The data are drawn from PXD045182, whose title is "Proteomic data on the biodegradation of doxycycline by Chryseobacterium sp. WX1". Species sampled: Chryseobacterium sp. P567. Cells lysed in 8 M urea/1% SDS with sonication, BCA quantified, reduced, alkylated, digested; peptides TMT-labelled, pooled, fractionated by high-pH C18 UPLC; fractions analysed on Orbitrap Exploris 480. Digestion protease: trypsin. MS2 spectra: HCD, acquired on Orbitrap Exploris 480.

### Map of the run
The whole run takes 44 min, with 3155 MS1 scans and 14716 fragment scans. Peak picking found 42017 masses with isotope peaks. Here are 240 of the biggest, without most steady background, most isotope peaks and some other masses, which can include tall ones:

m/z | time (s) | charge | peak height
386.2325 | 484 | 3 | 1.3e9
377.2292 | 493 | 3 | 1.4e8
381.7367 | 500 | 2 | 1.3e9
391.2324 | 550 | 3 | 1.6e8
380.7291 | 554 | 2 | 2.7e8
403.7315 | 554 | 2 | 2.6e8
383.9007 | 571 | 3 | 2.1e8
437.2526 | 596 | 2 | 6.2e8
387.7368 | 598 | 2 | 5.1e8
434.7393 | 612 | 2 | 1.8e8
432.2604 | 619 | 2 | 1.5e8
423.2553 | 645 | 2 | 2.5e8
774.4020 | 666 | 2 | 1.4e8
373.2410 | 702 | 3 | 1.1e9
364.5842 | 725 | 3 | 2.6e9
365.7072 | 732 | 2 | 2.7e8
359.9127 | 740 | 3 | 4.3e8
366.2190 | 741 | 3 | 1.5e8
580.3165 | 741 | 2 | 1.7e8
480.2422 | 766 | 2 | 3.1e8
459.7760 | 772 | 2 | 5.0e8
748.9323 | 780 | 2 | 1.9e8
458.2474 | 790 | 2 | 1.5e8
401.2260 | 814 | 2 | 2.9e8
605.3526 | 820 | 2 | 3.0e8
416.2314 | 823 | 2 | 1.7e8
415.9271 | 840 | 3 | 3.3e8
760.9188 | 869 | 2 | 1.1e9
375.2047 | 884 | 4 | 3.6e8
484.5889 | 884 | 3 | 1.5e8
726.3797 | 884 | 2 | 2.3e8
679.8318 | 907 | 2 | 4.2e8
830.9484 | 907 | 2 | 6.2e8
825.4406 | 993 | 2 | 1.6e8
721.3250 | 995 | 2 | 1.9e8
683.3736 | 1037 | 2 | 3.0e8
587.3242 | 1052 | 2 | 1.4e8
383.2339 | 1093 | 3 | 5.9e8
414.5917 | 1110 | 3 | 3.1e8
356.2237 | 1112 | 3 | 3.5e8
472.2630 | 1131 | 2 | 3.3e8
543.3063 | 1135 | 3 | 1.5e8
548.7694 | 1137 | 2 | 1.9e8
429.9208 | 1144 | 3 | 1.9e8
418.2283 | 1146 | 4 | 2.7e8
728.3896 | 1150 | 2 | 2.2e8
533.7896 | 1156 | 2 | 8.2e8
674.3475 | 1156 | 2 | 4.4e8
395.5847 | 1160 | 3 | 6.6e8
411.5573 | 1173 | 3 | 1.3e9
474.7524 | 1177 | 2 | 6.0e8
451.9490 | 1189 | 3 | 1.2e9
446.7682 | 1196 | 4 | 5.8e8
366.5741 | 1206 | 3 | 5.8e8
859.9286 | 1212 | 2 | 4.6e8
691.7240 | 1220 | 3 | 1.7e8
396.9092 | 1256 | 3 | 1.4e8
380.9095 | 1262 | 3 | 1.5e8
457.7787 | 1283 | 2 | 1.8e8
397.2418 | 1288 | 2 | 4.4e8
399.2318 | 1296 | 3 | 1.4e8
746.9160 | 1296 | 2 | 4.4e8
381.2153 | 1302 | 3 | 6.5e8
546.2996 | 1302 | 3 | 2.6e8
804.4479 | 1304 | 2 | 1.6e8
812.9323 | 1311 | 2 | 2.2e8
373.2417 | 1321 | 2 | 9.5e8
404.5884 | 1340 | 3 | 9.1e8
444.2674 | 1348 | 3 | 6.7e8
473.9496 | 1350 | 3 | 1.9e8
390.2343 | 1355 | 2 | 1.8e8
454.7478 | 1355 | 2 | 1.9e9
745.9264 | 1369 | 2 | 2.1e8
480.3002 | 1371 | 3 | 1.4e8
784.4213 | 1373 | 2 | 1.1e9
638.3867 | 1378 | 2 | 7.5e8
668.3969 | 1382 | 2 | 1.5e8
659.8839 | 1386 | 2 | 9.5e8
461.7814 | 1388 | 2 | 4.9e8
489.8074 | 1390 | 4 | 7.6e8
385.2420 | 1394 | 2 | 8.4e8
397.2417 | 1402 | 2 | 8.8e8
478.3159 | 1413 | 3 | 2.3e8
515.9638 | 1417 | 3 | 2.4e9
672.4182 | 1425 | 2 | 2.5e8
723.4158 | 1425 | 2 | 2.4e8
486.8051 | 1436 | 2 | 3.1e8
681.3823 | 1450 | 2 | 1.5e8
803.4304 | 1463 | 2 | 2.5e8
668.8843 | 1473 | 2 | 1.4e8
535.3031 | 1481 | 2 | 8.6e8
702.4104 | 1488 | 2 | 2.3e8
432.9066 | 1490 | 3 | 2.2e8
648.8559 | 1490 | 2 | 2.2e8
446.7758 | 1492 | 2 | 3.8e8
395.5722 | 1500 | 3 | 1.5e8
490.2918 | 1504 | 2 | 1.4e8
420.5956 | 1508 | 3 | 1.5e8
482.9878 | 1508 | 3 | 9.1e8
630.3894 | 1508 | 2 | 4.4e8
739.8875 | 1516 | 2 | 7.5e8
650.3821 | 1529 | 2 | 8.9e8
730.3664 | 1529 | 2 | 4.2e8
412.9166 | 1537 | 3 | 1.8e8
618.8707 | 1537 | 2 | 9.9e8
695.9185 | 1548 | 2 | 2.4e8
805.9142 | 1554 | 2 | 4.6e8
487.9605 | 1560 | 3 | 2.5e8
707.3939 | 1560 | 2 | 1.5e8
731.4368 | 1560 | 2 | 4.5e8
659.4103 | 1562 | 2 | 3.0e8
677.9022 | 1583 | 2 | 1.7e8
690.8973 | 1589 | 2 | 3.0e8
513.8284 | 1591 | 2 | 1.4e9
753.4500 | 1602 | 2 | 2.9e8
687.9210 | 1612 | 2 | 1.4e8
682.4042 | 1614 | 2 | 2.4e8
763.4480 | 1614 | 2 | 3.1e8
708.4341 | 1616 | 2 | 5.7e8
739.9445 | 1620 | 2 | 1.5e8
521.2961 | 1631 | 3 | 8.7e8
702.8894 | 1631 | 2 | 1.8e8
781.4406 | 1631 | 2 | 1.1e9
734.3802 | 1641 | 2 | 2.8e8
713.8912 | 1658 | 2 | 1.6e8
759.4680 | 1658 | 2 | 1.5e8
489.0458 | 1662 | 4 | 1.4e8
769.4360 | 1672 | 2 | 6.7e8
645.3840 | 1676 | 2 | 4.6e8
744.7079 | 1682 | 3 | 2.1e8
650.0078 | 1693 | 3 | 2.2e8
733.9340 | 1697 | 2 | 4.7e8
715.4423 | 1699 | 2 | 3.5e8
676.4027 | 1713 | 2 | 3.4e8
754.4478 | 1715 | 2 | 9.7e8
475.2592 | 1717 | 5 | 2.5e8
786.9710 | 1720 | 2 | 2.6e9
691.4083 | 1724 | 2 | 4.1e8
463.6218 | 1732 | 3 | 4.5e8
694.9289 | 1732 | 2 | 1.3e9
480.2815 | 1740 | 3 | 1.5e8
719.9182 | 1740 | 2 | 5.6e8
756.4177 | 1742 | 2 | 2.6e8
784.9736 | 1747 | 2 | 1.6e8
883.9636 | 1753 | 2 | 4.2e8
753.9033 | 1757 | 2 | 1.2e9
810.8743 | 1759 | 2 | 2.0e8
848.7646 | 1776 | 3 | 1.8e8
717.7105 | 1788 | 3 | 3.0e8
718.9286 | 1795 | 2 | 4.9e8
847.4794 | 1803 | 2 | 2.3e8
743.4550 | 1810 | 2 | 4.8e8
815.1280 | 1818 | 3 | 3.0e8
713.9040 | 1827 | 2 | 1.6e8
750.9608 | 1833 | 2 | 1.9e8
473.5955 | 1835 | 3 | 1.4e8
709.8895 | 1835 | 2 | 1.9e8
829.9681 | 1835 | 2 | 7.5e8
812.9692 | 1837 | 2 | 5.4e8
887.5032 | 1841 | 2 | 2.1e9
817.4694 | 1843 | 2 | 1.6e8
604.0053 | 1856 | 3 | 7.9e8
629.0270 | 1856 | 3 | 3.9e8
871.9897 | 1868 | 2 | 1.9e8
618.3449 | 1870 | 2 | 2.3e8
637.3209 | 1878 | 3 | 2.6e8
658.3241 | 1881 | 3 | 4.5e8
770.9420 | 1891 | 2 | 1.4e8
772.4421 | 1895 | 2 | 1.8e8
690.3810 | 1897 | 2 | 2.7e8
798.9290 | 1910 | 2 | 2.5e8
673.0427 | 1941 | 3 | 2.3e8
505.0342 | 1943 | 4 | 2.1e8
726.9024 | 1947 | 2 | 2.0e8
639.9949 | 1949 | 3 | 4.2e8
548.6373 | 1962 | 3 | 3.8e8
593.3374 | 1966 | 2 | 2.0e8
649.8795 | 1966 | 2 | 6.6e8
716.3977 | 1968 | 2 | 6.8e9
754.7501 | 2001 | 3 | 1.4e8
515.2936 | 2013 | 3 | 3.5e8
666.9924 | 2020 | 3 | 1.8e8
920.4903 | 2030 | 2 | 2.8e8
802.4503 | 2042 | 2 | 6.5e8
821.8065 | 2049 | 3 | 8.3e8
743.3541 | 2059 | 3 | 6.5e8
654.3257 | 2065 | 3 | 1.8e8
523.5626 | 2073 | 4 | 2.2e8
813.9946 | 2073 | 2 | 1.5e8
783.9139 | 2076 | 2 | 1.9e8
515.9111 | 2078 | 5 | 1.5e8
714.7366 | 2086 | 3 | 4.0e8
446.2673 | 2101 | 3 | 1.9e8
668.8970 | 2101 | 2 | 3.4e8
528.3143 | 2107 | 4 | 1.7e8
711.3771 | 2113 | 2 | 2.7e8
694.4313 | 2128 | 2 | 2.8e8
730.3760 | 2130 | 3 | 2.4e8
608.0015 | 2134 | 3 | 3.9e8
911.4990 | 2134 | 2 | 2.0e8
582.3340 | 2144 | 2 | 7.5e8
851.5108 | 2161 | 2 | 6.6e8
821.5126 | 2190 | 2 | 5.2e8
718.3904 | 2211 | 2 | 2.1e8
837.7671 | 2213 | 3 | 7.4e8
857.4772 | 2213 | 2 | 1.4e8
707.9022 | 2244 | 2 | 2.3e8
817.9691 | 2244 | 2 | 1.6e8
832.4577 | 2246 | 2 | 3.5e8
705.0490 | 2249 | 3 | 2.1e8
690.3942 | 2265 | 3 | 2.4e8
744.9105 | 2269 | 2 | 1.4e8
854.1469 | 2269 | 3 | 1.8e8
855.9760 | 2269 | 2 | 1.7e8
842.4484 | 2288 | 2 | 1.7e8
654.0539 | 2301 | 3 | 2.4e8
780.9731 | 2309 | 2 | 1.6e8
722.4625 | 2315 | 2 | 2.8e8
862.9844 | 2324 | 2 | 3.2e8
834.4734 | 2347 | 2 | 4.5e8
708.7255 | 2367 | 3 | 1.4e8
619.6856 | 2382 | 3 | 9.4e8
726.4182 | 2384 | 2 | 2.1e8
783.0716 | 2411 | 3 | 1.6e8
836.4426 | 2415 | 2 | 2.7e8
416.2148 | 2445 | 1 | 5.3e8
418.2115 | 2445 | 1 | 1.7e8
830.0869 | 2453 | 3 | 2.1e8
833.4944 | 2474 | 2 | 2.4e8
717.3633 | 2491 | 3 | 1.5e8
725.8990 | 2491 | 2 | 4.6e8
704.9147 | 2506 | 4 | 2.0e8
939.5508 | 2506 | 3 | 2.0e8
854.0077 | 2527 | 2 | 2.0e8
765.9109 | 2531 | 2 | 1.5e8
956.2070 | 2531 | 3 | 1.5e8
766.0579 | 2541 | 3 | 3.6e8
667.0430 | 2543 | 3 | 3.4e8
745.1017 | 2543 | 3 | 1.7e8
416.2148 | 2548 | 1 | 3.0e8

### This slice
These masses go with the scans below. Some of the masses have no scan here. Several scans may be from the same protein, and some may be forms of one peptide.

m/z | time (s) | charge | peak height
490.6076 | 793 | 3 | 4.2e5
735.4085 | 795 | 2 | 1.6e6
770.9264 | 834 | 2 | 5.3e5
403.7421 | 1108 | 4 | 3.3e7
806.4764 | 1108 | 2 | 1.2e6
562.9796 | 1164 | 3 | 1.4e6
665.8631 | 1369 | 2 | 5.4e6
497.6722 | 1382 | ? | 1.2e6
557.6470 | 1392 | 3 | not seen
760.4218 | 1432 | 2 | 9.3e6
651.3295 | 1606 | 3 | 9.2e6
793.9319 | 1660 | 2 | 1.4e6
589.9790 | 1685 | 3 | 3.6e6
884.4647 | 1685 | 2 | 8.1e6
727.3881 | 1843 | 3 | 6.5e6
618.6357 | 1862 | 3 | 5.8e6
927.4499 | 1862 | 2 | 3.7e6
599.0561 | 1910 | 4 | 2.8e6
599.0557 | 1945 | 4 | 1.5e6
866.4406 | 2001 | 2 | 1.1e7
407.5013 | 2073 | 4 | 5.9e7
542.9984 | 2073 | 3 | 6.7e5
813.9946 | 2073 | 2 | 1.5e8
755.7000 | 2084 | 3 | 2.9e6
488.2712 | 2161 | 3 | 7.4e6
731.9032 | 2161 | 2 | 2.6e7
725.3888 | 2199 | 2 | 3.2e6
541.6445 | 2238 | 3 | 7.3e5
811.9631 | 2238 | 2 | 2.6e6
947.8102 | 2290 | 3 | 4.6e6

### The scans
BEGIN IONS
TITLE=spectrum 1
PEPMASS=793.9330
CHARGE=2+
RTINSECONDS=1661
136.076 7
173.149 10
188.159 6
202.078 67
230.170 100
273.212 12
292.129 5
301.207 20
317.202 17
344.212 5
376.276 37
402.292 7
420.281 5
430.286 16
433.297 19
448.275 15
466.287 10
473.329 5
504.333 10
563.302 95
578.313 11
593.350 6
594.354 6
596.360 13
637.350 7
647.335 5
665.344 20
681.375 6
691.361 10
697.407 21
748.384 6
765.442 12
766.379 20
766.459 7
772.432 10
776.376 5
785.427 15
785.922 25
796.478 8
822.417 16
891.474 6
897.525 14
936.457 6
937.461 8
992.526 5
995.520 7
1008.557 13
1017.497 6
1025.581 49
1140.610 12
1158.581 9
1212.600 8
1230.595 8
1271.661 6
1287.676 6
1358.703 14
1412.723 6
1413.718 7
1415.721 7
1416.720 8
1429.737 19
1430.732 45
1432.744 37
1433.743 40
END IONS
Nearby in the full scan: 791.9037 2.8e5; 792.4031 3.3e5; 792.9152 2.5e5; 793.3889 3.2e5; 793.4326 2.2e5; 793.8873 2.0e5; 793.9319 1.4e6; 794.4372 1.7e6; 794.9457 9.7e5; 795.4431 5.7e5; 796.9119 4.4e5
Peptide: [TMT6plex]-SLYNDNFQK[TMT6plex], high, 90%
Fragment matches: imm(Y) = 136.076, cleaved tag = 230.170, b1 = 317.202, y1 = 376.276, a2 = 402.292, b2 = 430.286, y2 = 504.333, b3 = 593.350, y4 = 765.442, precursor-NH3^2 = 785.427, precursor-NH3^2 isotope = 785.922, b5 = 822.417, b6 = 936.457

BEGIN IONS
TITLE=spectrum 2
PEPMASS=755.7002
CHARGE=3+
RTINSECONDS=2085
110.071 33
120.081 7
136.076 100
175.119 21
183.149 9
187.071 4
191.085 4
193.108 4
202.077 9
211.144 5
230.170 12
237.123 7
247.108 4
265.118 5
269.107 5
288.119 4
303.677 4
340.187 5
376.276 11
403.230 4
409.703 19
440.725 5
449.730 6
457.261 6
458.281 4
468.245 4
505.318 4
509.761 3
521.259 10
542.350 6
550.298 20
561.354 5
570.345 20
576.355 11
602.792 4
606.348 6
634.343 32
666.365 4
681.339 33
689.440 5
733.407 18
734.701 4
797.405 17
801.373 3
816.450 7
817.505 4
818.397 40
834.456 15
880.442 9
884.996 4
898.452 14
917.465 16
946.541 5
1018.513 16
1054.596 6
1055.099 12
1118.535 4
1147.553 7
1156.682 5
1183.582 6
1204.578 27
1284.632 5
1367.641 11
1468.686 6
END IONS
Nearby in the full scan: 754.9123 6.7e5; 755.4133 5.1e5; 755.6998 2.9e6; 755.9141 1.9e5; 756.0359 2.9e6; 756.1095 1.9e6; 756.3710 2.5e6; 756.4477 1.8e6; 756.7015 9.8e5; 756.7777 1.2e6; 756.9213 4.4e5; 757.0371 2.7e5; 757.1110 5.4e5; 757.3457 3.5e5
Peptide: [TMT6plex]-M[Oxidation]SGIYTYGETVHMFVER, very high, 99%
Fragment matches: imm(H) = 110.071, imm(F) = 120.081, imm(Y) = 136.076, y1 = 175.119, internal GE = 187.071, cleaved tag = 230.170, internal YT-CO = 237.123, internal YT-H2O = 247.108, internal YT = 265.118, internal HM = 269.107, internal GET = 288.119, y3 = 403.230, y6^2 = 409.703, b3-CH4SO = 457.261, y8^2 = 509.761, b3 = 521.259, y4 = 550.298, b4-CH4SO = 570.345, y10^2 = 602.792, a4 = 606.348, b4 = 634.343, y5 = 681.339, b5-CH4SO = 733.407, b5 = 797.405, y6-NH3 = 801.373, y6 = 818.397, b6-CH4SO = 834.456, b6-H2O = 880.442, b6 = 898.452, y7 = 917.465, y8 = 1018.513, b8 = 1118.535, y9 = 1147.553, b9-CH4SO = 1183.582, y10 = 1204.578, b10-CH4SO = 1284.632, y11 = 1367.641, y12 = 1468.686

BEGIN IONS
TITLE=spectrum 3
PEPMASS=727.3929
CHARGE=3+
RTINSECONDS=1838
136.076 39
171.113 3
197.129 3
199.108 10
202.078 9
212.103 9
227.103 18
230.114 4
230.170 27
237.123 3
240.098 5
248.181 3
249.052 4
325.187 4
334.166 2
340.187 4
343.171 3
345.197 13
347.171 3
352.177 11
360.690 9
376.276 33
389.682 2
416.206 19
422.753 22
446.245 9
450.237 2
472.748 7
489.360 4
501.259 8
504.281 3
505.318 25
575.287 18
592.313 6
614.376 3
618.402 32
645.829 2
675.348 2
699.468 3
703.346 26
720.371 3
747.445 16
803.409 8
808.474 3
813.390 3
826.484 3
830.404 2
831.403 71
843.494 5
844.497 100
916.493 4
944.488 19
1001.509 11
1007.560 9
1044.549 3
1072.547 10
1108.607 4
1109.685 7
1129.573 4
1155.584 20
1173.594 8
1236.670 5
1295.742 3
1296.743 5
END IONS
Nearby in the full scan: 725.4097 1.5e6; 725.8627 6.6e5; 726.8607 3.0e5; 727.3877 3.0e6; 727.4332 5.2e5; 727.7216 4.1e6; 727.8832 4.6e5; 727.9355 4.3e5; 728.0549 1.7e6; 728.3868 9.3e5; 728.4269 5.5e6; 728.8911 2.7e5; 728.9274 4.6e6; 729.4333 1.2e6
Peptide: [TMT6plex]-TDEQQIGATYPELEK[TMT6plex], high, 90%
Fragment matches: imm(Y) = 136.076, internal IG = 171.113, internal PE-CO = 199.108, internal GAT-H2O = 212.103, internal PE = 227.103, internal GAT = 230.114, cleaved tag = 230.170, internal PEL = 340.187, y1 = 376.276, y5^2 = 422.753, b2 = 446.245, y6^2 = 504.281, y2 = 505.318, b3 = 575.287, y3 = 618.402, a4 = 675.348, b4 = 703.346, y4 = 747.445, a5 = 803.409, b5-H2O = 813.390, y5-H2O = 826.484, b5 = 831.403, y5 = 844.497, a6 = 916.493, b6 = 944.488, b7 = 1001.509, y6 = 1007.560, a8 = 1044.549, b8 = 1072.547, y7 = 1108.607, b9-H2O = 1155.584, b9 = 1173.594, y9 = 1236.670

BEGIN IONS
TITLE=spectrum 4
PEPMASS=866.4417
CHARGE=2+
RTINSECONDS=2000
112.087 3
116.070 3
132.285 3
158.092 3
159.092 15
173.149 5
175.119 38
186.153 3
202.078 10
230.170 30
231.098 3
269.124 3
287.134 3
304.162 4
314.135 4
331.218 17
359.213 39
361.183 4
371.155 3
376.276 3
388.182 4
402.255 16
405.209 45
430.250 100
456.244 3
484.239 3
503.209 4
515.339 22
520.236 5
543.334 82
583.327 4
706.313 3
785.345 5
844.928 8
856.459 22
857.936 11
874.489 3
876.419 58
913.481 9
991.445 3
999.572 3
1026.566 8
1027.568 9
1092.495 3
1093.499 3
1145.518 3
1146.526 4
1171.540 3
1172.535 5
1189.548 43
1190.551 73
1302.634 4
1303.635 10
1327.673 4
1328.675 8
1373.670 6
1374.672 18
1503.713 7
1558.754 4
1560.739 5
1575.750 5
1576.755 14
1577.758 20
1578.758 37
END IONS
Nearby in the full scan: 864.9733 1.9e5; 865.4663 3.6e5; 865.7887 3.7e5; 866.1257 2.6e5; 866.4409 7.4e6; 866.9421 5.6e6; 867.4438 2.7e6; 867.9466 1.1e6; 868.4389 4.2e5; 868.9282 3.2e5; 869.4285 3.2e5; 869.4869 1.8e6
Peptide: [TMT6plex]-EAIPTDGLWDTER, very high, 99%
Fragment matches: imm(R-NH3) = 112.087, y1-NH3 = 158.092, imm(W) = 159.092, y1 = 175.119, cleaved tag = 230.170, internal TE = 231.098, y2-NH3 = 287.134, y2 = 304.162, internal PTD = 314.135, a1 = 331.218, b1 = 359.213, internal PTDG = 371.155, y3-NH3 = 388.182, a2 = 402.255, y3 = 405.209, b2 = 430.250, internal PTDGL = 484.239, y4-NH3 = 503.209, a3 = 515.339, y4 = 520.236, b3 = 543.334, y5 = 706.313, b6 = 856.459, precursor-NH3^2 = 857.936, y7 = 876.419, b7 = 913.481, y8 = 991.445, b8 = 1026.566, b8 isotope = 1027.568, y9 = 1092.495, y9 isotope = 1093.499, y10-H2O = 1171.540, y10 = 1189.548, y11 = 1302.634, b10 = 1327.673, y12 = 1373.670

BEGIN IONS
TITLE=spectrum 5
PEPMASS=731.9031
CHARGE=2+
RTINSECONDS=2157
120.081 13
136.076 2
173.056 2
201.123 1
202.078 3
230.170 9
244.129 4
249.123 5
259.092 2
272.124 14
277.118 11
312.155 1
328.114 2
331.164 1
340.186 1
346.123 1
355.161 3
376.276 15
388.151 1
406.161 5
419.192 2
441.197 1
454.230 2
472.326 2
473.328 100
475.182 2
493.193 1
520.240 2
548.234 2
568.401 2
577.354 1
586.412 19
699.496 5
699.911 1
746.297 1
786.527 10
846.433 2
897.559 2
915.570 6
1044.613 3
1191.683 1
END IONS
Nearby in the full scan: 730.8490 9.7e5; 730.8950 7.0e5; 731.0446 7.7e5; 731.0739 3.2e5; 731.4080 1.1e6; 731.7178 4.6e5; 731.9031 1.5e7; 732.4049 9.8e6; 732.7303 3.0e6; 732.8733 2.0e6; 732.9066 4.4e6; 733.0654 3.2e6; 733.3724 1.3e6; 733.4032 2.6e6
Peptide: DGVFEESLLPK[TMT6plex], very high, 99%
Fragment matches: imm(F) = 120.081, b2 = 173.056, internal SL = 201.123, cleaved tag = 230.170, a3 = 244.129, internal FE-CO = 249.123, internal EE = 259.092, b3 = 272.124, internal FE = 277.118, internal EES-H2O = 328.114, internal EES = 346.123, y1 = 376.276, internal FEE-H2O = 388.151, internal FEE = 406.161, b4 = 419.192, y2 = 473.328, internal FEES = 493.193, a5 = 520.240, b5 = 548.234, y3-H2O = 568.401, y3 = 586.412, y4 = 699.496, b7-H2O = 746.297, y5 = 786.527, y6-H2O = 897.559, y6 = 915.570, y7 = 1044.613, y8 = 1191.683

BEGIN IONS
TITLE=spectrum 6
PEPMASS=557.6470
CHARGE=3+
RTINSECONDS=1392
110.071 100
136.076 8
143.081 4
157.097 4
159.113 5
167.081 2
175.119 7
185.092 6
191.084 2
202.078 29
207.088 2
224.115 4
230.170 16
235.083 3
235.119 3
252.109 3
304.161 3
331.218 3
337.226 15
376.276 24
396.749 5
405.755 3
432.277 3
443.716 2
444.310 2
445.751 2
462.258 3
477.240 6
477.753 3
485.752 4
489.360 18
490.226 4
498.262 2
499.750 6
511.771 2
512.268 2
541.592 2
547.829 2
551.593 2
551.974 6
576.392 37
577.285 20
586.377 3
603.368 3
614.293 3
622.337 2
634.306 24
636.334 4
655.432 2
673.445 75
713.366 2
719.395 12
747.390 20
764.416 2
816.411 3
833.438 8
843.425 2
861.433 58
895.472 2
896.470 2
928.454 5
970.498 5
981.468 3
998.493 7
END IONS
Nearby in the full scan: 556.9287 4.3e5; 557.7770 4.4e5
Peptide: [TMT6plex]-TMDGINHPSIK[TMT6plex], very high, 99%
Fragment matches: imm(H) = 110.071, internal PS-CO = 157.097, internal PS-H2O = 167.081, internal PS = 185.092, internal NH-CO = 224.115, cleaved tag = 230.170, internal HP = 235.119, internal NH = 252.109, b1 = 331.218, y4^2 = 337.226, y1 = 376.276, y5-H2O^2 = 396.749, y5^2 = 405.755, b2 = 462.258, y2 = 489.360, b7^2 = 499.750, y8^2 = 547.829, precursor-NH3^3 = 551.974, y3 = 576.392, b3 = 577.285, b4 = 634.306, y4-H2O = 655.432, y4 = 673.445, a5 = 719.395, b5 = 747.390, a6 = 833.438, b6-H2O = 843.425, b6 = 861.433, a7 = 970.498, b7-NH3 = 981.468, b7 = 998.493

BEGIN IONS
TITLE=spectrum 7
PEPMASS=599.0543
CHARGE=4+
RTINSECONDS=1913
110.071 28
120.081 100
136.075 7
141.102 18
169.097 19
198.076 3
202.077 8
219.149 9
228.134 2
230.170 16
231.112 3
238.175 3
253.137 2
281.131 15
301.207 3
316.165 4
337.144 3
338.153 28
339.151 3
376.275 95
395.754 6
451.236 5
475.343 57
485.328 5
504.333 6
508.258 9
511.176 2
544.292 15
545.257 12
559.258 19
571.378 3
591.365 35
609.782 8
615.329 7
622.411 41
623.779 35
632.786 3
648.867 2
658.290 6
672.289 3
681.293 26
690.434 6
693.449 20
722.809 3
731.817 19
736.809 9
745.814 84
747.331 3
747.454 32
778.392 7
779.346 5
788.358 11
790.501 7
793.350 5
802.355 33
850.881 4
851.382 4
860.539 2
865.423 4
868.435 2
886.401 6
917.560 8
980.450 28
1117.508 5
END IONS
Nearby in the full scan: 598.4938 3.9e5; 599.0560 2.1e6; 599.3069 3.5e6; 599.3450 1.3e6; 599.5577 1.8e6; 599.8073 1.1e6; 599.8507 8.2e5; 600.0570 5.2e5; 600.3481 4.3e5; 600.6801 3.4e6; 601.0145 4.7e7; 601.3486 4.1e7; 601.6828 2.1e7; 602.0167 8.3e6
Peptide: [TMT6plex]-AEDAYSDHENEIPAFVK[TMT6plex], very high, 99%
Fragment matches: imm(H) = 110.071, imm(F) = 120.081, imm(Y) = 136.075, internal PA-CO = 141.102, internal PA = 169.097, cleaved tag = 230.170, y2^2 = 238.175, b1 = 301.207, internal PAF = 316.165, y1 = 376.275, y5^2 = 395.754, y2 = 475.343, y3 = 622.411, b10-H2O^2 = 672.289, b10^2 = 681.293, y4 = 693.449, b11-H2O^2 = 736.809, b11^2 = 745.814, y5 = 790.501, b12-H2O^2 = 793.350, b12^2 = 802.355, b13^2 = 850.881, b13^2 isotope = 851.382, b14^2 = 886.401

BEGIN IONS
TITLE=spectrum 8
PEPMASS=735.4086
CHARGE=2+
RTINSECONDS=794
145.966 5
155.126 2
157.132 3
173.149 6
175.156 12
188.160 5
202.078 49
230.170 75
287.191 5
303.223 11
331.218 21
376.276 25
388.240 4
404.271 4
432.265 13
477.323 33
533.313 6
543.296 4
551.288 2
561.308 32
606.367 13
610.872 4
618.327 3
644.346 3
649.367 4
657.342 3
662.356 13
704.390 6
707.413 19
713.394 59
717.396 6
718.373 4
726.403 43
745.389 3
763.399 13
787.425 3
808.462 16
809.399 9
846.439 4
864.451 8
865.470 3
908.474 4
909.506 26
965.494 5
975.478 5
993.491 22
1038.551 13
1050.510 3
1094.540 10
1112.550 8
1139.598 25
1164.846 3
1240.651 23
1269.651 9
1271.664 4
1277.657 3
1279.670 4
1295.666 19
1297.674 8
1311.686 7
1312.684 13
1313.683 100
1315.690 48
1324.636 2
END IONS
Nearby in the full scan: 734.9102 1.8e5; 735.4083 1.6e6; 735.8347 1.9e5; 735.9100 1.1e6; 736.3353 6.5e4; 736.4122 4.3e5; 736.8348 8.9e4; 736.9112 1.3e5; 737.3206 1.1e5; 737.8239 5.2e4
Peptide: [TMT6plex]-TTETTTETK[TMT6plex], very high, 99%
Fragment matches: cleaved tag = 230.170, a1 = 303.223, b1 = 331.218, y1 = 376.276, a2 = 404.271, b2 = 432.265, y2 = 477.323, a3 = 533.313, b3-H2O = 543.296, b3 = 561.308, y3 = 606.367, b4-H2O = 644.346, b4 = 662.356, y4 = 707.413, precursor-H2O^2 = 726.403, b5-H2O = 745.389, b5 = 763.399, y5 = 808.462, b6-H2O = 846.439, b6 = 864.451, y6 = 909.506, a7 = 965.494, b7-H2O = 975.478, b7 = 993.491, y7 = 1038.551, b8 = 1094.540, y8 = 1139.598

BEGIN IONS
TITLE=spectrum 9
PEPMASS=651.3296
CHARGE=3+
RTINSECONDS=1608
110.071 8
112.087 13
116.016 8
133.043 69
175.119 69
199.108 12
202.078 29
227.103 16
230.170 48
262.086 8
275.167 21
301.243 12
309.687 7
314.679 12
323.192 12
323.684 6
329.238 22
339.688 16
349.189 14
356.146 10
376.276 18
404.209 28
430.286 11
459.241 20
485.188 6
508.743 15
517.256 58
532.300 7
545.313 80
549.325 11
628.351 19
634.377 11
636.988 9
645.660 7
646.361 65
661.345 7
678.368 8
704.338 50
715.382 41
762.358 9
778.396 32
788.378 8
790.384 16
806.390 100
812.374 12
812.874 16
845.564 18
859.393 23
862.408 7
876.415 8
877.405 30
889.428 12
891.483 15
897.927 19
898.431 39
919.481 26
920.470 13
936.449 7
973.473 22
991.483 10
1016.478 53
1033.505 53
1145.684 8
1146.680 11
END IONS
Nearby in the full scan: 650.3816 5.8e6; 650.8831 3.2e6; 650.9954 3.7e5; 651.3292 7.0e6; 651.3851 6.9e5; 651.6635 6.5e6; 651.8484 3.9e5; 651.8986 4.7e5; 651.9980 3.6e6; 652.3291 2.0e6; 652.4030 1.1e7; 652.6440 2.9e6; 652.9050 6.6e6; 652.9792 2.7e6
Peptide: [TMT6plex]-VTDTC[Carbamidomethyl]IPEEEAFRR, very high, 99%
Fragment matches: imm(R-NH3) = 112.087, imm(C(cam)) = 133.043, y1 = 175.119, internal PE-CO = 199.108, internal PE = 227.103, cleaved tag = 230.170, internal TC[Carbamidomethyl] = 262.086, y4^2 = 275.167, a1 = 301.243, b1 = 329.238, y5^2 = 339.688, internal PEE = 356.146, y6^2 = 404.209, b2 = 430.286, internal PEEE = 485.188, y8-NH3^2 = 508.743, y8^2 = 517.256, y4-NH3 = 532.300, b3 = 545.313, y4 = 549.325, b4-H2O = 628.351, precursor-NH3^3 = 645.660, b4 = 646.361, y5-NH3 = 661.345, y5 = 678.368, y11^2 = 704.338, a5 = 778.396, b5-H2O = 788.378, y6-NH3 = 790.384, b5 = 806.390, y13^2 = 812.374, y13^2 isotope = 812.874, b13^2 = 889.428, a6 = 891.483, b6 = 919.481, y7 = 936.449, y8-NH3 = 1016.478, y8 = 1033.505

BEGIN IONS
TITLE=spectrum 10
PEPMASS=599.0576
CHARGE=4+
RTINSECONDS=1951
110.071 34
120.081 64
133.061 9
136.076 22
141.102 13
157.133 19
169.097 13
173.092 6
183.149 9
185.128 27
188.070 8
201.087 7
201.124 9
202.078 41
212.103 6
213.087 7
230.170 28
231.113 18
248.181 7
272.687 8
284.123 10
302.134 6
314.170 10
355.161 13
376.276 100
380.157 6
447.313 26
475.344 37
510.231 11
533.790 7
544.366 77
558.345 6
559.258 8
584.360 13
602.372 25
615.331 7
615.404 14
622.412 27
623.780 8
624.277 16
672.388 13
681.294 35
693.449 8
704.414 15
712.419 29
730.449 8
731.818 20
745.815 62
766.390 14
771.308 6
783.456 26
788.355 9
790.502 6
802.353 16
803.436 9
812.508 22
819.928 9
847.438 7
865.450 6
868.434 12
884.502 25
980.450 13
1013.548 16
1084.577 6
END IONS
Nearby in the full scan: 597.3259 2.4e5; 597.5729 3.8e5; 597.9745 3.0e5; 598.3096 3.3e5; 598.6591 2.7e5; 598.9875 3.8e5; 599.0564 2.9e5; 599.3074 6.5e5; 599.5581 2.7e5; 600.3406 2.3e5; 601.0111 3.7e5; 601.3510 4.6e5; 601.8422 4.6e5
Same precursor as scan 7. Recurring here: that scan's b10^2, b11^2, b12^2, y1, y2, y3, y4 and y5.
Peptide: [TMT6plex]-AEDAYSDHENEIPAFVK[TMT6plex], high, 95%
Fragment matches: imm(H) = 110.071, imm(F) = 120.081, imm(Y) = 136.076, cleaved tag = 230.170, y1 = 376.276, y2 = 475.344, y3 = 622.412, b9^2 = 624.277, b10^2 = 681.294, y4 = 693.449, b11^2 = 745.815, y5 = 790.502, b12^2 = 802.353

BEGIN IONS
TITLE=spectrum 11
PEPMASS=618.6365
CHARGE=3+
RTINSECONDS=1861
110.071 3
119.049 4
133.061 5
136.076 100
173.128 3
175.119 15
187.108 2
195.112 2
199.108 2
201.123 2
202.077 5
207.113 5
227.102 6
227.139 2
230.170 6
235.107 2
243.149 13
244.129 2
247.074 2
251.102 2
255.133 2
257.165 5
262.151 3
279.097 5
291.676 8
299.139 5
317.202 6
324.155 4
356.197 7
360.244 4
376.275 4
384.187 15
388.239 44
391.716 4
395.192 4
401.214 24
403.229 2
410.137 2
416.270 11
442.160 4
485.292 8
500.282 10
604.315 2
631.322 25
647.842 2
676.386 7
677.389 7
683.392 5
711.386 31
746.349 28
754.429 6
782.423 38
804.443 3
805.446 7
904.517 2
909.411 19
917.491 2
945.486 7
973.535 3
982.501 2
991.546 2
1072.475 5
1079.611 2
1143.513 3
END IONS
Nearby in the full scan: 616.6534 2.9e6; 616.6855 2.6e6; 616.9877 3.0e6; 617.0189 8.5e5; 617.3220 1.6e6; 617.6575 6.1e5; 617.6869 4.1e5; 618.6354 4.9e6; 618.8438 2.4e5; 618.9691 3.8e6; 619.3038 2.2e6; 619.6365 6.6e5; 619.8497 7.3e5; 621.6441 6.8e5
Peptide: [TMT6plex]-SAPPEAYYDMVPER, very high, 99%
Fragment matches: imm(Y) = 136.076, y1 = 175.119, internal PP = 195.112, internal PE-CO = 199.108, internal AY-CO = 207.113, internal PE = 227.102, cleaved tag = 230.170, internal AY = 235.107, internal DM = 247.074, internal YD-CO = 251.102, internal YD = 279.097, b1 = 317.202, internal PPE = 324.155, a2 = 360.244, y3-NH3 = 384.187, b2 = 388.239, internal APPE = 395.192, y3 = 401.214, internal YDM = 410.137, internal YYD = 442.160, b3 = 485.292, y4 = 500.282, y5 = 631.322, a5 = 683.392, b5 = 711.386, y6 = 746.349, a6 = 754.429, b6 = 782.423, y7 = 909.411, a7 = 917.491, b7 = 945.486, y8 = 1072.475, y9 = 1143.513

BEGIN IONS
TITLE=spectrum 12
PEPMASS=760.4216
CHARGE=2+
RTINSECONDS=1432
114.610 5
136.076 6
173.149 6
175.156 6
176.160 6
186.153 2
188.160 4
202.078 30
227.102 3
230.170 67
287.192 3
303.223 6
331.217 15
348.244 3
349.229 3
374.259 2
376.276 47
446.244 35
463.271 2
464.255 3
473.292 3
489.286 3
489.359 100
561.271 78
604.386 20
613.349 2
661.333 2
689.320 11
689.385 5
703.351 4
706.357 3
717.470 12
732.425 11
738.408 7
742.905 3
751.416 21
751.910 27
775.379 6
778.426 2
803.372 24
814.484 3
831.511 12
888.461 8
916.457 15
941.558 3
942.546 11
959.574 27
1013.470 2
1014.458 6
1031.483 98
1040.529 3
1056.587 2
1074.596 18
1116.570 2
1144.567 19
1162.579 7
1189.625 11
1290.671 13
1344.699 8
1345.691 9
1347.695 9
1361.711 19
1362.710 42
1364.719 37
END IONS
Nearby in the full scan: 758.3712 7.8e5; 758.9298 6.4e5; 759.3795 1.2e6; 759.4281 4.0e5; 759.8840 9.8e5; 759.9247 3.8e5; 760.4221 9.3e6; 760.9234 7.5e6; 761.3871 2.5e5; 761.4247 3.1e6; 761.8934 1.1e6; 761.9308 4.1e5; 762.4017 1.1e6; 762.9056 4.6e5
Peptide: [TMT6plex]-TDDQNLDIK[TMT6plex], very high, 99%
Fragment matches: cleaved tag = 230.170, a1 = 303.223, b1 = 331.217, y1 = 376.276, b2 = 446.244, y2 = 489.359, b3 = 561.271, y3 = 604.386, y4 = 717.470, precursor-H2O^2 = 751.416, precursor-NH3^2 = 751.910, a5 = 775.379, b5 = 803.372, y5-NH3 = 814.484, y5 = 831.511, a6 = 888.461, b6 = 916.457, y6-H2O = 941.558, y6-NH3 = 942.546, y6 = 959.574, b7-H2O = 1013.470, b7-NH3 = 1014.458, b7 = 1031.483, y7-H2O = 1056.587, y7 = 1074.596, a8 = 1116.570, b8 = 1144.567, y8 = 1189.625

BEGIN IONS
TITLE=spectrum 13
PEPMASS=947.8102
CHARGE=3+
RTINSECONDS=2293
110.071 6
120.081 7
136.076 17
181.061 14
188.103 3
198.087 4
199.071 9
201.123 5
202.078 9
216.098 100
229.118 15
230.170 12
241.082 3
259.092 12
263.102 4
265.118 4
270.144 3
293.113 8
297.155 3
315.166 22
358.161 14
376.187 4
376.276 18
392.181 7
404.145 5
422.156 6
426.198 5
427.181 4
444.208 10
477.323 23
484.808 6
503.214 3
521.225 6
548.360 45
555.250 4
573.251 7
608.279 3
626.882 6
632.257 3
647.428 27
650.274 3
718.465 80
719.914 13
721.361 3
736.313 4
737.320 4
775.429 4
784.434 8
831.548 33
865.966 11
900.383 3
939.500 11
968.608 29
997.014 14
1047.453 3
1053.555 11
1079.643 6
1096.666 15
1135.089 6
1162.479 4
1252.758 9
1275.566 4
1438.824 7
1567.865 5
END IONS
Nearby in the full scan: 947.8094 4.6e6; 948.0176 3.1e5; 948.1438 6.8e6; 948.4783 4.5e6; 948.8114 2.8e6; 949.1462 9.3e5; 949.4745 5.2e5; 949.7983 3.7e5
Peptide: SQVEEYLDFYEGEGVQHIAVATK[TMT6plex], very high, 99%
Fragment matches: imm(H) = 110.071, imm(F) = 120.081, imm(Y) = 136.076, a2 = 188.103, b2-H2O = 198.087, b2-NH3 = 199.071, internal VE-CO = 201.123, b2 = 216.098, internal VE = 229.118, cleaved tag = 230.170, internal EE-H2O = 241.082, internal EE = 259.092, internal DF = 263.102, internal EY-CO = 265.118, internal EY = 293.113, b3-H2O = 297.155, b3 = 315.166, internal VEE = 358.161, internal LDF = 376.187, y1 = 376.276, internal YLD = 392.181, internal EEY-H2O = 404.145, internal EEY = 422.156, b4-H2O = 426.198, b4-NH3 = 427.181, b4 = 444.208, y2 = 477.323, y7^2 = 484.808, internal VEEY = 521.225, y3 = 548.360, b5 = 573.251, y10^2 = 626.882, y4 = 647.428, y5 = 718.465, y12^2 = 719.914, b6 = 736.313, y13-H2O^2 = 775.429, y13^2 = 784.434, y6 = 831.548, y14^2 = 865.966, y15^2 = 939.500, y7 = 968.608, y16^2 = 997.014, y17^2 = 1053.555, y8-NH3 = 1079.643, y8 = 1096.666, y18^2 = 1135.089, y10 = 1252.758, y12 = 1438.824, y13 = 1567.865

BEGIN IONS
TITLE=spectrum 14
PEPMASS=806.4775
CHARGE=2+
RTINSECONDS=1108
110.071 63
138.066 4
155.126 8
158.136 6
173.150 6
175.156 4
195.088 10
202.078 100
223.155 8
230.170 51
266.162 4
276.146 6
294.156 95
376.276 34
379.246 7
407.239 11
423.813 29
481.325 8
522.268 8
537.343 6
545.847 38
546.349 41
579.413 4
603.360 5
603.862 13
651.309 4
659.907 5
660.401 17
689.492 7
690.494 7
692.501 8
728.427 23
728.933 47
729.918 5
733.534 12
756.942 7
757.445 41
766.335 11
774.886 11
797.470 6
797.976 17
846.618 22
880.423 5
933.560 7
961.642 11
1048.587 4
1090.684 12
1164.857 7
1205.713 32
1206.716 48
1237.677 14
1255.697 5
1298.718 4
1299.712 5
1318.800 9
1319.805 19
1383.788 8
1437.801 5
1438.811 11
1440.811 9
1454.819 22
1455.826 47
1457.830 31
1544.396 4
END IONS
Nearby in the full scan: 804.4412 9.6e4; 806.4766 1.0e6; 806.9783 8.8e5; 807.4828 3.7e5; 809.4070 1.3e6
Peptide: VGHIDEDLK[TMT6plex]K[TMT6plex], very high, 99%
Fragment matches: imm(H) = 110.071, cleaved tag = 230.170, a3 = 266.162, b3-H2O = 276.146, b3 = 294.156, y1 = 376.276, a4 = 379.246, b4 = 407.239, b5 = 522.268, y5^2 = 545.847, y5^2 isotope = 546.349, y6^2 = 603.360, b6 = 651.309, y7^2 = 659.907, y8^2 = 728.427, y2 = 733.534, y9^2 = 756.942, b7 = 766.335, precursor-H2O^2 = 797.470, y3 = 846.618, y4 = 961.642, y5 = 1090.684, y6 = 1205.713, y7 = 1318.800

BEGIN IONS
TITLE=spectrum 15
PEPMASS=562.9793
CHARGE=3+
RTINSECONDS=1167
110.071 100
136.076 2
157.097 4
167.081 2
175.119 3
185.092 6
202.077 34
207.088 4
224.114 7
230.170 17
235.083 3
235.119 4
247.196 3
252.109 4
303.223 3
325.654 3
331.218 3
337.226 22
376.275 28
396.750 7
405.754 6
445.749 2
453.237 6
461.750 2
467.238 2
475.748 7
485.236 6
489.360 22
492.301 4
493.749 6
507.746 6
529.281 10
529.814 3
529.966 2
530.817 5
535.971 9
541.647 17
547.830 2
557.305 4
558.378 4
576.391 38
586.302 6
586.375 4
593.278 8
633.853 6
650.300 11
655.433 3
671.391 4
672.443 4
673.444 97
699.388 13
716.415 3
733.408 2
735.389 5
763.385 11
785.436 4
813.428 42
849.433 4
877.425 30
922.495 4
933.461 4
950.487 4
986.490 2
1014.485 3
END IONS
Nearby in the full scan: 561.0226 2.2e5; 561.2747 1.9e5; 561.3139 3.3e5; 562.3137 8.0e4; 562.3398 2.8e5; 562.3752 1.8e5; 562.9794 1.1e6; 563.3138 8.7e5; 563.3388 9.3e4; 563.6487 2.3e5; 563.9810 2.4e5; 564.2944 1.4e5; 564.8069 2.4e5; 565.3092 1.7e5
Relative to scan 6, this peptide measures about 16.00 Da heavier. The peaks in common include scan 6's b1, y1, y2, y3, y4, y4^2, y5^2 and y8^2. Moved by the same mass: that scan's b3 to 593.278, b4 to 650.300, b5 to 763.385, b6 to 877.425, b7 to 1014.485.
Peptide: [TMT6plex]-TM[Oxidation]DGINHPSIK[TMT6plex], very high, 99%
Fragment matches: imm(H) = 110.071, internal PS-CO = 157.097, internal PS-H2O = 167.081, internal PS = 185.092, internal NH-CO = 224.114, cleaved tag = 230.170, internal HP = 235.119, internal NH = 252.109, a1 = 303.223, b1 = 331.218, y4^2 = 337.226, y1 = 376.275, y5-H2O^2 = 396.750, y5^2 = 405.754, y2 = 489.360, b7^2 = 507.746, b3-CH4SO = 529.281, precursor-CH4SO^3 = 541.647, y8^2 = 547.830, precursor-NH3^3 = 557.305, y3-H2O = 558.378, y3 = 576.391, b4-CH4SO = 586.302, b3 = 593.278, b4 = 650.300, y4-H2O = 655.433, y4 = 673.444, b5-CH4SO = 699.388, a5 = 735.389, b5 = 763.385, b6-CH4SO = 813.428, a6 = 849.433, b6 = 877.425, b7-CH4SO = 950.487, a7 = 986.490, b7 = 1014.485

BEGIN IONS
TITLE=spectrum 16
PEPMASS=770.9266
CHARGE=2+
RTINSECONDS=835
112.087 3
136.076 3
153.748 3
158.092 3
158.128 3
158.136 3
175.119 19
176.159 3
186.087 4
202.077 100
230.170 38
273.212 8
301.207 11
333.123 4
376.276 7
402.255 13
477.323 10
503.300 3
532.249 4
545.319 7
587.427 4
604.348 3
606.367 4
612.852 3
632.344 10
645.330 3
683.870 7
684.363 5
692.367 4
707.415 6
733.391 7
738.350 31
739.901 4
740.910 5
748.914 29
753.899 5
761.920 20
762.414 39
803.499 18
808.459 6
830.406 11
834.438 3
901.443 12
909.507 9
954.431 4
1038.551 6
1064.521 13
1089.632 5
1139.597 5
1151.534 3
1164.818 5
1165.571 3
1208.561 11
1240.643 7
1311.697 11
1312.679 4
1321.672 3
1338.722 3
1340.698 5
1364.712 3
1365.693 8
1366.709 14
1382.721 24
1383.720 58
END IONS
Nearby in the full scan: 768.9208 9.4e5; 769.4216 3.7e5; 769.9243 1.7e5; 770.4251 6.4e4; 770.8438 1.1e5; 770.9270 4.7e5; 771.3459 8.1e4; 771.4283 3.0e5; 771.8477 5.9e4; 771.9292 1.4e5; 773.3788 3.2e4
Relative to scan 8, this peptide measures about 71.04 Da heavier. The peaks in common include scan 8's y1, y2, y3, y4, y5, y6, y7 and y8. Shifted by that mass: that scan's b1 to 402.255 (b2 here), b2 to 503.300 (b3 here), b3 to 632.344 (b4 here), b4 to 733.391 (b5 here), b5 to 834.438 (b6 here).
Peptide: [TMT6plex]-ATTETTTETK[TMT6plex], very high, 99%
Fragment matches: cleaved tag = 230.170, a1 = 273.212, b1 = 301.207, y1 = 376.276, b2 = 402.255, y2 = 477.323, b3 = 503.300, a4 = 604.348, y3 = 606.367, b4 = 632.344, y4 = 707.415, b5 = 733.391, precursor-H2O^2 = 761.920, precursor-NH3^2 = 762.414, y5 = 808.459, b6 = 834.438, y6 = 909.507, y7 = 1038.551, b8 = 1064.521, y8 = 1139.597, b9 = 1165.571, y9 = 1240.643

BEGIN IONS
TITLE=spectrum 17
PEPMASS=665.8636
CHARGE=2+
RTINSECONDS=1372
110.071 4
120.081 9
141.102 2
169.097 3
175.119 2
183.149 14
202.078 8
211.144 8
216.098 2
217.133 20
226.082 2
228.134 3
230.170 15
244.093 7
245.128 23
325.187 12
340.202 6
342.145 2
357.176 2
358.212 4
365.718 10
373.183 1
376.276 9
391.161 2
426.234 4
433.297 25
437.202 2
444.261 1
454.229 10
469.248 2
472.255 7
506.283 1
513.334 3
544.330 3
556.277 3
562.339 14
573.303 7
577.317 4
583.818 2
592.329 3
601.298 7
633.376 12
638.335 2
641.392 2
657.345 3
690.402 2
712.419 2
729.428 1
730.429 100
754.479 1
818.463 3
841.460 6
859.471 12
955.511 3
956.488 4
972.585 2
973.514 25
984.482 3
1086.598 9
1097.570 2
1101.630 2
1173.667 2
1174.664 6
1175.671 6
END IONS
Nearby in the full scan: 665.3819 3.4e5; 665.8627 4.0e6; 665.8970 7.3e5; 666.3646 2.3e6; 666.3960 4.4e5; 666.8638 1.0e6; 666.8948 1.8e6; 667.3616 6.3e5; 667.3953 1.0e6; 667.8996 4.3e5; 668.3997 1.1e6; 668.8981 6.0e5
Peptide: FPINEPAEGK[TMT6plex], very high, 99%
Fragment matches: imm(F) = 120.081, internal PA-CO = 141.102, internal PA = 169.097, internal PI-CO = 183.149, internal PI = 211.144, internal NE-CO = 216.098, a2 = 217.133, internal NE-H2O = 226.082, internal IN = 228.134, cleaved tag = 230.170, internal NE = 244.093, b2 = 245.128, internal PIN = 325.187, b3-H2O = 340.202, internal INE = 357.176, b3 = 358.212, y5^2 = 365.718, y1 = 376.276, y2 = 433.297, a4 = 444.261, internal PINE = 454.229, b4 = 472.255, y3-H2O = 544.330, y3 = 562.339, a5 = 573.303, y9-NH3^2 = 583.818, y9^2 = 592.329, b5 = 601.298, y4 = 633.376, precursor-NH3^2 = 657.345, y5-H2O = 712.419, y5 = 730.429, y6-H2O = 841.460, y6 = 859.471, y7-H2O = 955.511, y7-NH3 = 956.488, y7 = 973.514, y8 = 1086.598

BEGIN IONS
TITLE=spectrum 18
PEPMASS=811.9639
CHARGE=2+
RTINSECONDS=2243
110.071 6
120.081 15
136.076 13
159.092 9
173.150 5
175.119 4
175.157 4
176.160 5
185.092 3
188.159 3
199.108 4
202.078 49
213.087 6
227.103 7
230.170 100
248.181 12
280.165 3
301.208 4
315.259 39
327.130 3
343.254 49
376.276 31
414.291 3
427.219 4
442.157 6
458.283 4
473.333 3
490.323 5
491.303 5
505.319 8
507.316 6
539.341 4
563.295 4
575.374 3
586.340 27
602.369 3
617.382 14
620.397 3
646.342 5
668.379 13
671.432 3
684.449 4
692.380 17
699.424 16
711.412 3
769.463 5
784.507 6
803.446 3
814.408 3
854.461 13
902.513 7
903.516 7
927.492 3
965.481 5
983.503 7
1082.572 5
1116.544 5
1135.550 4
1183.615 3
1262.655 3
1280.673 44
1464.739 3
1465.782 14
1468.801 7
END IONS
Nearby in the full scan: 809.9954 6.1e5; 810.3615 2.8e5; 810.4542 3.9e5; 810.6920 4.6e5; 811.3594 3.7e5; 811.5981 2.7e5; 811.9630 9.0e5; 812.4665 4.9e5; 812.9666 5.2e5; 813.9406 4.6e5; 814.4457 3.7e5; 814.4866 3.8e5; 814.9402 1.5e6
Peptide: [TMT6plex]-IPTVEWYEK[TMT6plex], very high, 99%
Fragment matches: imm(Y) = 136.076, imm(W) = 159.092, cleaved tag = 230.170, a1 = 315.259, b1 = 343.254, y1 = 376.276, internal PTVE = 427.219, y2 = 505.319, y3 = 668.379, b5 = 769.463, precursor-NH3^2 = 803.446, y4 = 854.461, y5 = 983.503, y6 = 1082.572, y7 = 1183.615, y8-H2O = 1262.655, y8 = 1280.673

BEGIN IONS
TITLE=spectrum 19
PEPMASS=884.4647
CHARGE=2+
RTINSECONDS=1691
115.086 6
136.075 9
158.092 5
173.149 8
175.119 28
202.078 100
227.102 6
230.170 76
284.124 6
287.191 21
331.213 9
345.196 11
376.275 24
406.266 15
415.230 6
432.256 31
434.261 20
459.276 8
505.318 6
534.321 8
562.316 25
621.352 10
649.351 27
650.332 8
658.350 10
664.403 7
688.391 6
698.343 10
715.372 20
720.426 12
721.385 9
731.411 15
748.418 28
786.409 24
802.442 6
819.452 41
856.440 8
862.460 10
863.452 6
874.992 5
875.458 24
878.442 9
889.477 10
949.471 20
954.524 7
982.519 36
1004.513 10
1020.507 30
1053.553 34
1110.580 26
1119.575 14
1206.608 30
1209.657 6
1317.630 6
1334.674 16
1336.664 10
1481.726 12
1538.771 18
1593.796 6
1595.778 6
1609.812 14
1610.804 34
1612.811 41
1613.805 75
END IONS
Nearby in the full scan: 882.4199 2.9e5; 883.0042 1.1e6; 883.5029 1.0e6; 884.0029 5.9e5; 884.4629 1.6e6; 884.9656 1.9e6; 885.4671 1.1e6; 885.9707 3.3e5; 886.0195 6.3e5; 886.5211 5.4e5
Peptide: [TMT6plex]-GFQSVAYAGPETGVR, very high, 99%
Fragment matches: imm(Y) = 136.075, y1-NH3 = 158.092, y1 = 175.119, internal PE = 227.102, cleaved tag = 230.170, internal GPE = 284.124, b1 = 287.191, y3 = 331.213, a2 = 406.266, y4-NH3 = 415.230, y4 = 432.256, b2 = 434.261, a3 = 534.321, b3 = 562.316, a4 = 621.352, b4 = 649.351, y6 = 658.350, y7-NH3 = 698.343, y7 = 715.372, a5 = 720.426, b5 = 748.418, y8 = 786.409, b6 = 819.452, precursor-H2O^2 = 875.458, y9 = 949.471, a7 = 954.524, b7 = 982.519, y10 = 1020.507, b8 = 1053.553, b9 = 1110.580, y11 = 1119.575, y12 = 1206.608, y13-NH3 = 1317.630, y13 = 1334.674, b11 = 1336.664, y14 = 1481.726, b14 = 1593.796

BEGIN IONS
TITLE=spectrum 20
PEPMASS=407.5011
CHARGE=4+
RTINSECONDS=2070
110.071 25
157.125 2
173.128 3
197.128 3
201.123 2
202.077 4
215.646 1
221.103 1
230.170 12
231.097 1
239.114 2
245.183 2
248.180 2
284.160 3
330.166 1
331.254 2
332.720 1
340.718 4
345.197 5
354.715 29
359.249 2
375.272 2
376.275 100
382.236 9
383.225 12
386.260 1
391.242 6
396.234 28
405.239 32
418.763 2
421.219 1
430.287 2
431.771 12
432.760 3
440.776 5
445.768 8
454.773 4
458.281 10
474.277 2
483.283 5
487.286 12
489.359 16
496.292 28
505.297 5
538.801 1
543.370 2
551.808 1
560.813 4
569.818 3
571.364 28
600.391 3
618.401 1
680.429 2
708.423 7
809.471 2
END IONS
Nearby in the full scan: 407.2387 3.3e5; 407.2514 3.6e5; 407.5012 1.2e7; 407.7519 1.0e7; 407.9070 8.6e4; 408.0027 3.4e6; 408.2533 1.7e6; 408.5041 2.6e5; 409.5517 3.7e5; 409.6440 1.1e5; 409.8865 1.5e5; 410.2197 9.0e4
Peptide: [TMT6plex]-DIIHTVTELK[TMT6plex], very high, 99%
Fragment matches: imm(H) = 110.071, internal TV-CO = 173.128, internal TV = 201.123, internal HT-H2O = 221.103, cleaved tag = 230.170, internal TE = 231.097, internal HT = 239.114, y2^2 = 245.183, internal VTE = 330.166, b1 = 345.197, b4^2 = 354.715, y1-NH3 = 359.249, y1 = 376.275, b5-H2O^2 = 396.234, b5^2 = 405.239, a2 = 430.287, b6-H2O^2 = 445.768, b6^2 = 454.773, b2 = 458.281, y2 = 489.359, b7-H2O^2 = 496.292, b7^2 = 505.297, a3 = 543.370, b8-H2O^2 = 560.813, b8^2 = 569.818, b3 = 571.364, y3-H2O = 600.391, y3 = 618.401, a4 = 680.429, b4 = 708.423, b5 = 809.471

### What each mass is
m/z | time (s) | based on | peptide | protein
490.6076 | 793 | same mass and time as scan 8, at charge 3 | [TMT6plex]-TTETTTETK[TMT6plex] | Cytochrome c (A0A411DRL5)
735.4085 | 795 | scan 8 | [TMT6plex]-TTETTTETK[TMT6plex] | Cytochrome c (A0A411DRL5)
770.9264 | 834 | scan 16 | [TMT6plex]-ATTETTTETK[TMT6plex] | Cytochrome c (A0A411DRL5)
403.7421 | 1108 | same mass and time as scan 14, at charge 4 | VGHIDEDLK[TMT6plex]K[TMT6plex] | hppD
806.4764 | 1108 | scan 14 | VGHIDEDLK[TMT6plex]K[TMT6plex] | hppD
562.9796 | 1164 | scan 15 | [TMT6plex]-TM[Oxidation]DGINHPSIK[TMT6plex] | Peptidylprolyl isomerase (A0A411DT60)
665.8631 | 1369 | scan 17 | FPINEPAEGK[TMT6plex] | hppD
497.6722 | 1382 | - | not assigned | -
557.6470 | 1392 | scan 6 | [TMT6plex]-TMDGINHPSIK[TMT6plex] | Peptidylprolyl isomerase (A0A411DT60)
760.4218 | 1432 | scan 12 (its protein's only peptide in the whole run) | [TMT6plex]-TDDQNLDIK[TMT6plex] | Nitrogen fixation protein FixH (A0AAD0Z121) (rests on one peptide)
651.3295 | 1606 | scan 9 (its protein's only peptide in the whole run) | [TMT6plex]-VTDTC[Carbamidomethyl]IPEEEAFRR | Deoxyhypusine synthase (A0A411DKD4) (rests on one peptide)
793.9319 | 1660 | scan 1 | [TMT6plex]-SLYNDNFQK[TMT6plex] | Peptidylprolyl isomerase (A0A411DT60)
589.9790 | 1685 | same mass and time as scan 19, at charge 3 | [TMT6plex]-GFQSVAYAGPETGVR | hppD
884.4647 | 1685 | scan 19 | [TMT6plex]-GFQSVAYAGPETGVR | hppD
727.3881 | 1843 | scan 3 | [TMT6plex]-TDEQQIGATYPELEK[TMT6plex] | a variant or close relative of nadE
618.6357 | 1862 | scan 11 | [TMT6plex]-SAPPEAYYDMVPER | hppD
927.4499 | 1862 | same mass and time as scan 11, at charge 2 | [TMT6plex]-SAPPEAYYDMVPER | hppD
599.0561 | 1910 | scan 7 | [TMT6plex]-AEDAYSDHENEIPAFVK[TMT6plex] | Cytochrome c (A0A411DRL5) (or a close relative)
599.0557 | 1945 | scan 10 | [TMT6plex]-AEDAYSDHENEIPAFVK[TMT6plex] | Cytochrome c (A0A411DRL5) (or a close relative)
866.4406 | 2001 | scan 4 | [TMT6plex]-EAIPTDGLWDTER | nadE
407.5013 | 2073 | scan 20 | [TMT6plex]-DIIHTVTELK[TMT6plex] | hppD
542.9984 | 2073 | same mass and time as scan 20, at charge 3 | [TMT6plex]-DIIHTVTELK[TMT6plex] | hppD
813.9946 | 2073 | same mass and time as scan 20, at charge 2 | [TMT6plex]-DIIHTVTELK[TMT6plex] | hppD
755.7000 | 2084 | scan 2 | [TMT6plex]-M[Oxidation]SGIYTYGETVHMFVER | hppD
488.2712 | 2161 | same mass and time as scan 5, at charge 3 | DGVFEESLLPK[TMT6plex] | Cytochrome c (A0A411DRL5)
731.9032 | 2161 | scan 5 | DGVFEESLLPK[TMT6plex] | Cytochrome c (A0A411DRL5)
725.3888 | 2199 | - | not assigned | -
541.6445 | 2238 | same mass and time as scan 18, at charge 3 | [TMT6plex]-IPTVEWYEK[TMT6plex] | hppD
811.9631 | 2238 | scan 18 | [TMT6plex]-IPTVEWYEK[TMT6plex] | hppD
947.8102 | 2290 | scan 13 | SQVEEYLDFYEGEGVQHIAVATK[TMT6plex] | hppD

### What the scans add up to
- Scans 1, 6 and 15: 2 peptides of Peptidylprolyl isomerase (EU348_21290, A0A411DT60, Chryseobacterium indologenes). These scans cover residues 47-55 and 108-118 of its 147 residues.
- Scans 2, 11, 13, 14, 17, 18, 19 and 20: 8 peptides of 4-hydroxyphenylpyruvate dioxygenase (hppD, A0A411DQ73, Chryseobacterium indologenes). These scans cover residues 44-58, 135-151, 192-200, 236-245, 248-280 and 288-311 of its 376 residues.
- Scans 3 and 4: 2 peptides of NH(3)-dependent NAD(+) synthetase (nadE, A0A411DJC9, Chryseobacterium indologenes) or of its close relatives.
- Scans 5, 7, 8, 10 and 16: 4 peptides of Cytochrome c (EU348_18240, A0A411DRL5, Chryseobacterium indologenes). These scans cover residues 48-64, 83-93 and 219-228 of its 229 residues. 1 of the peptides could also come from a close relative.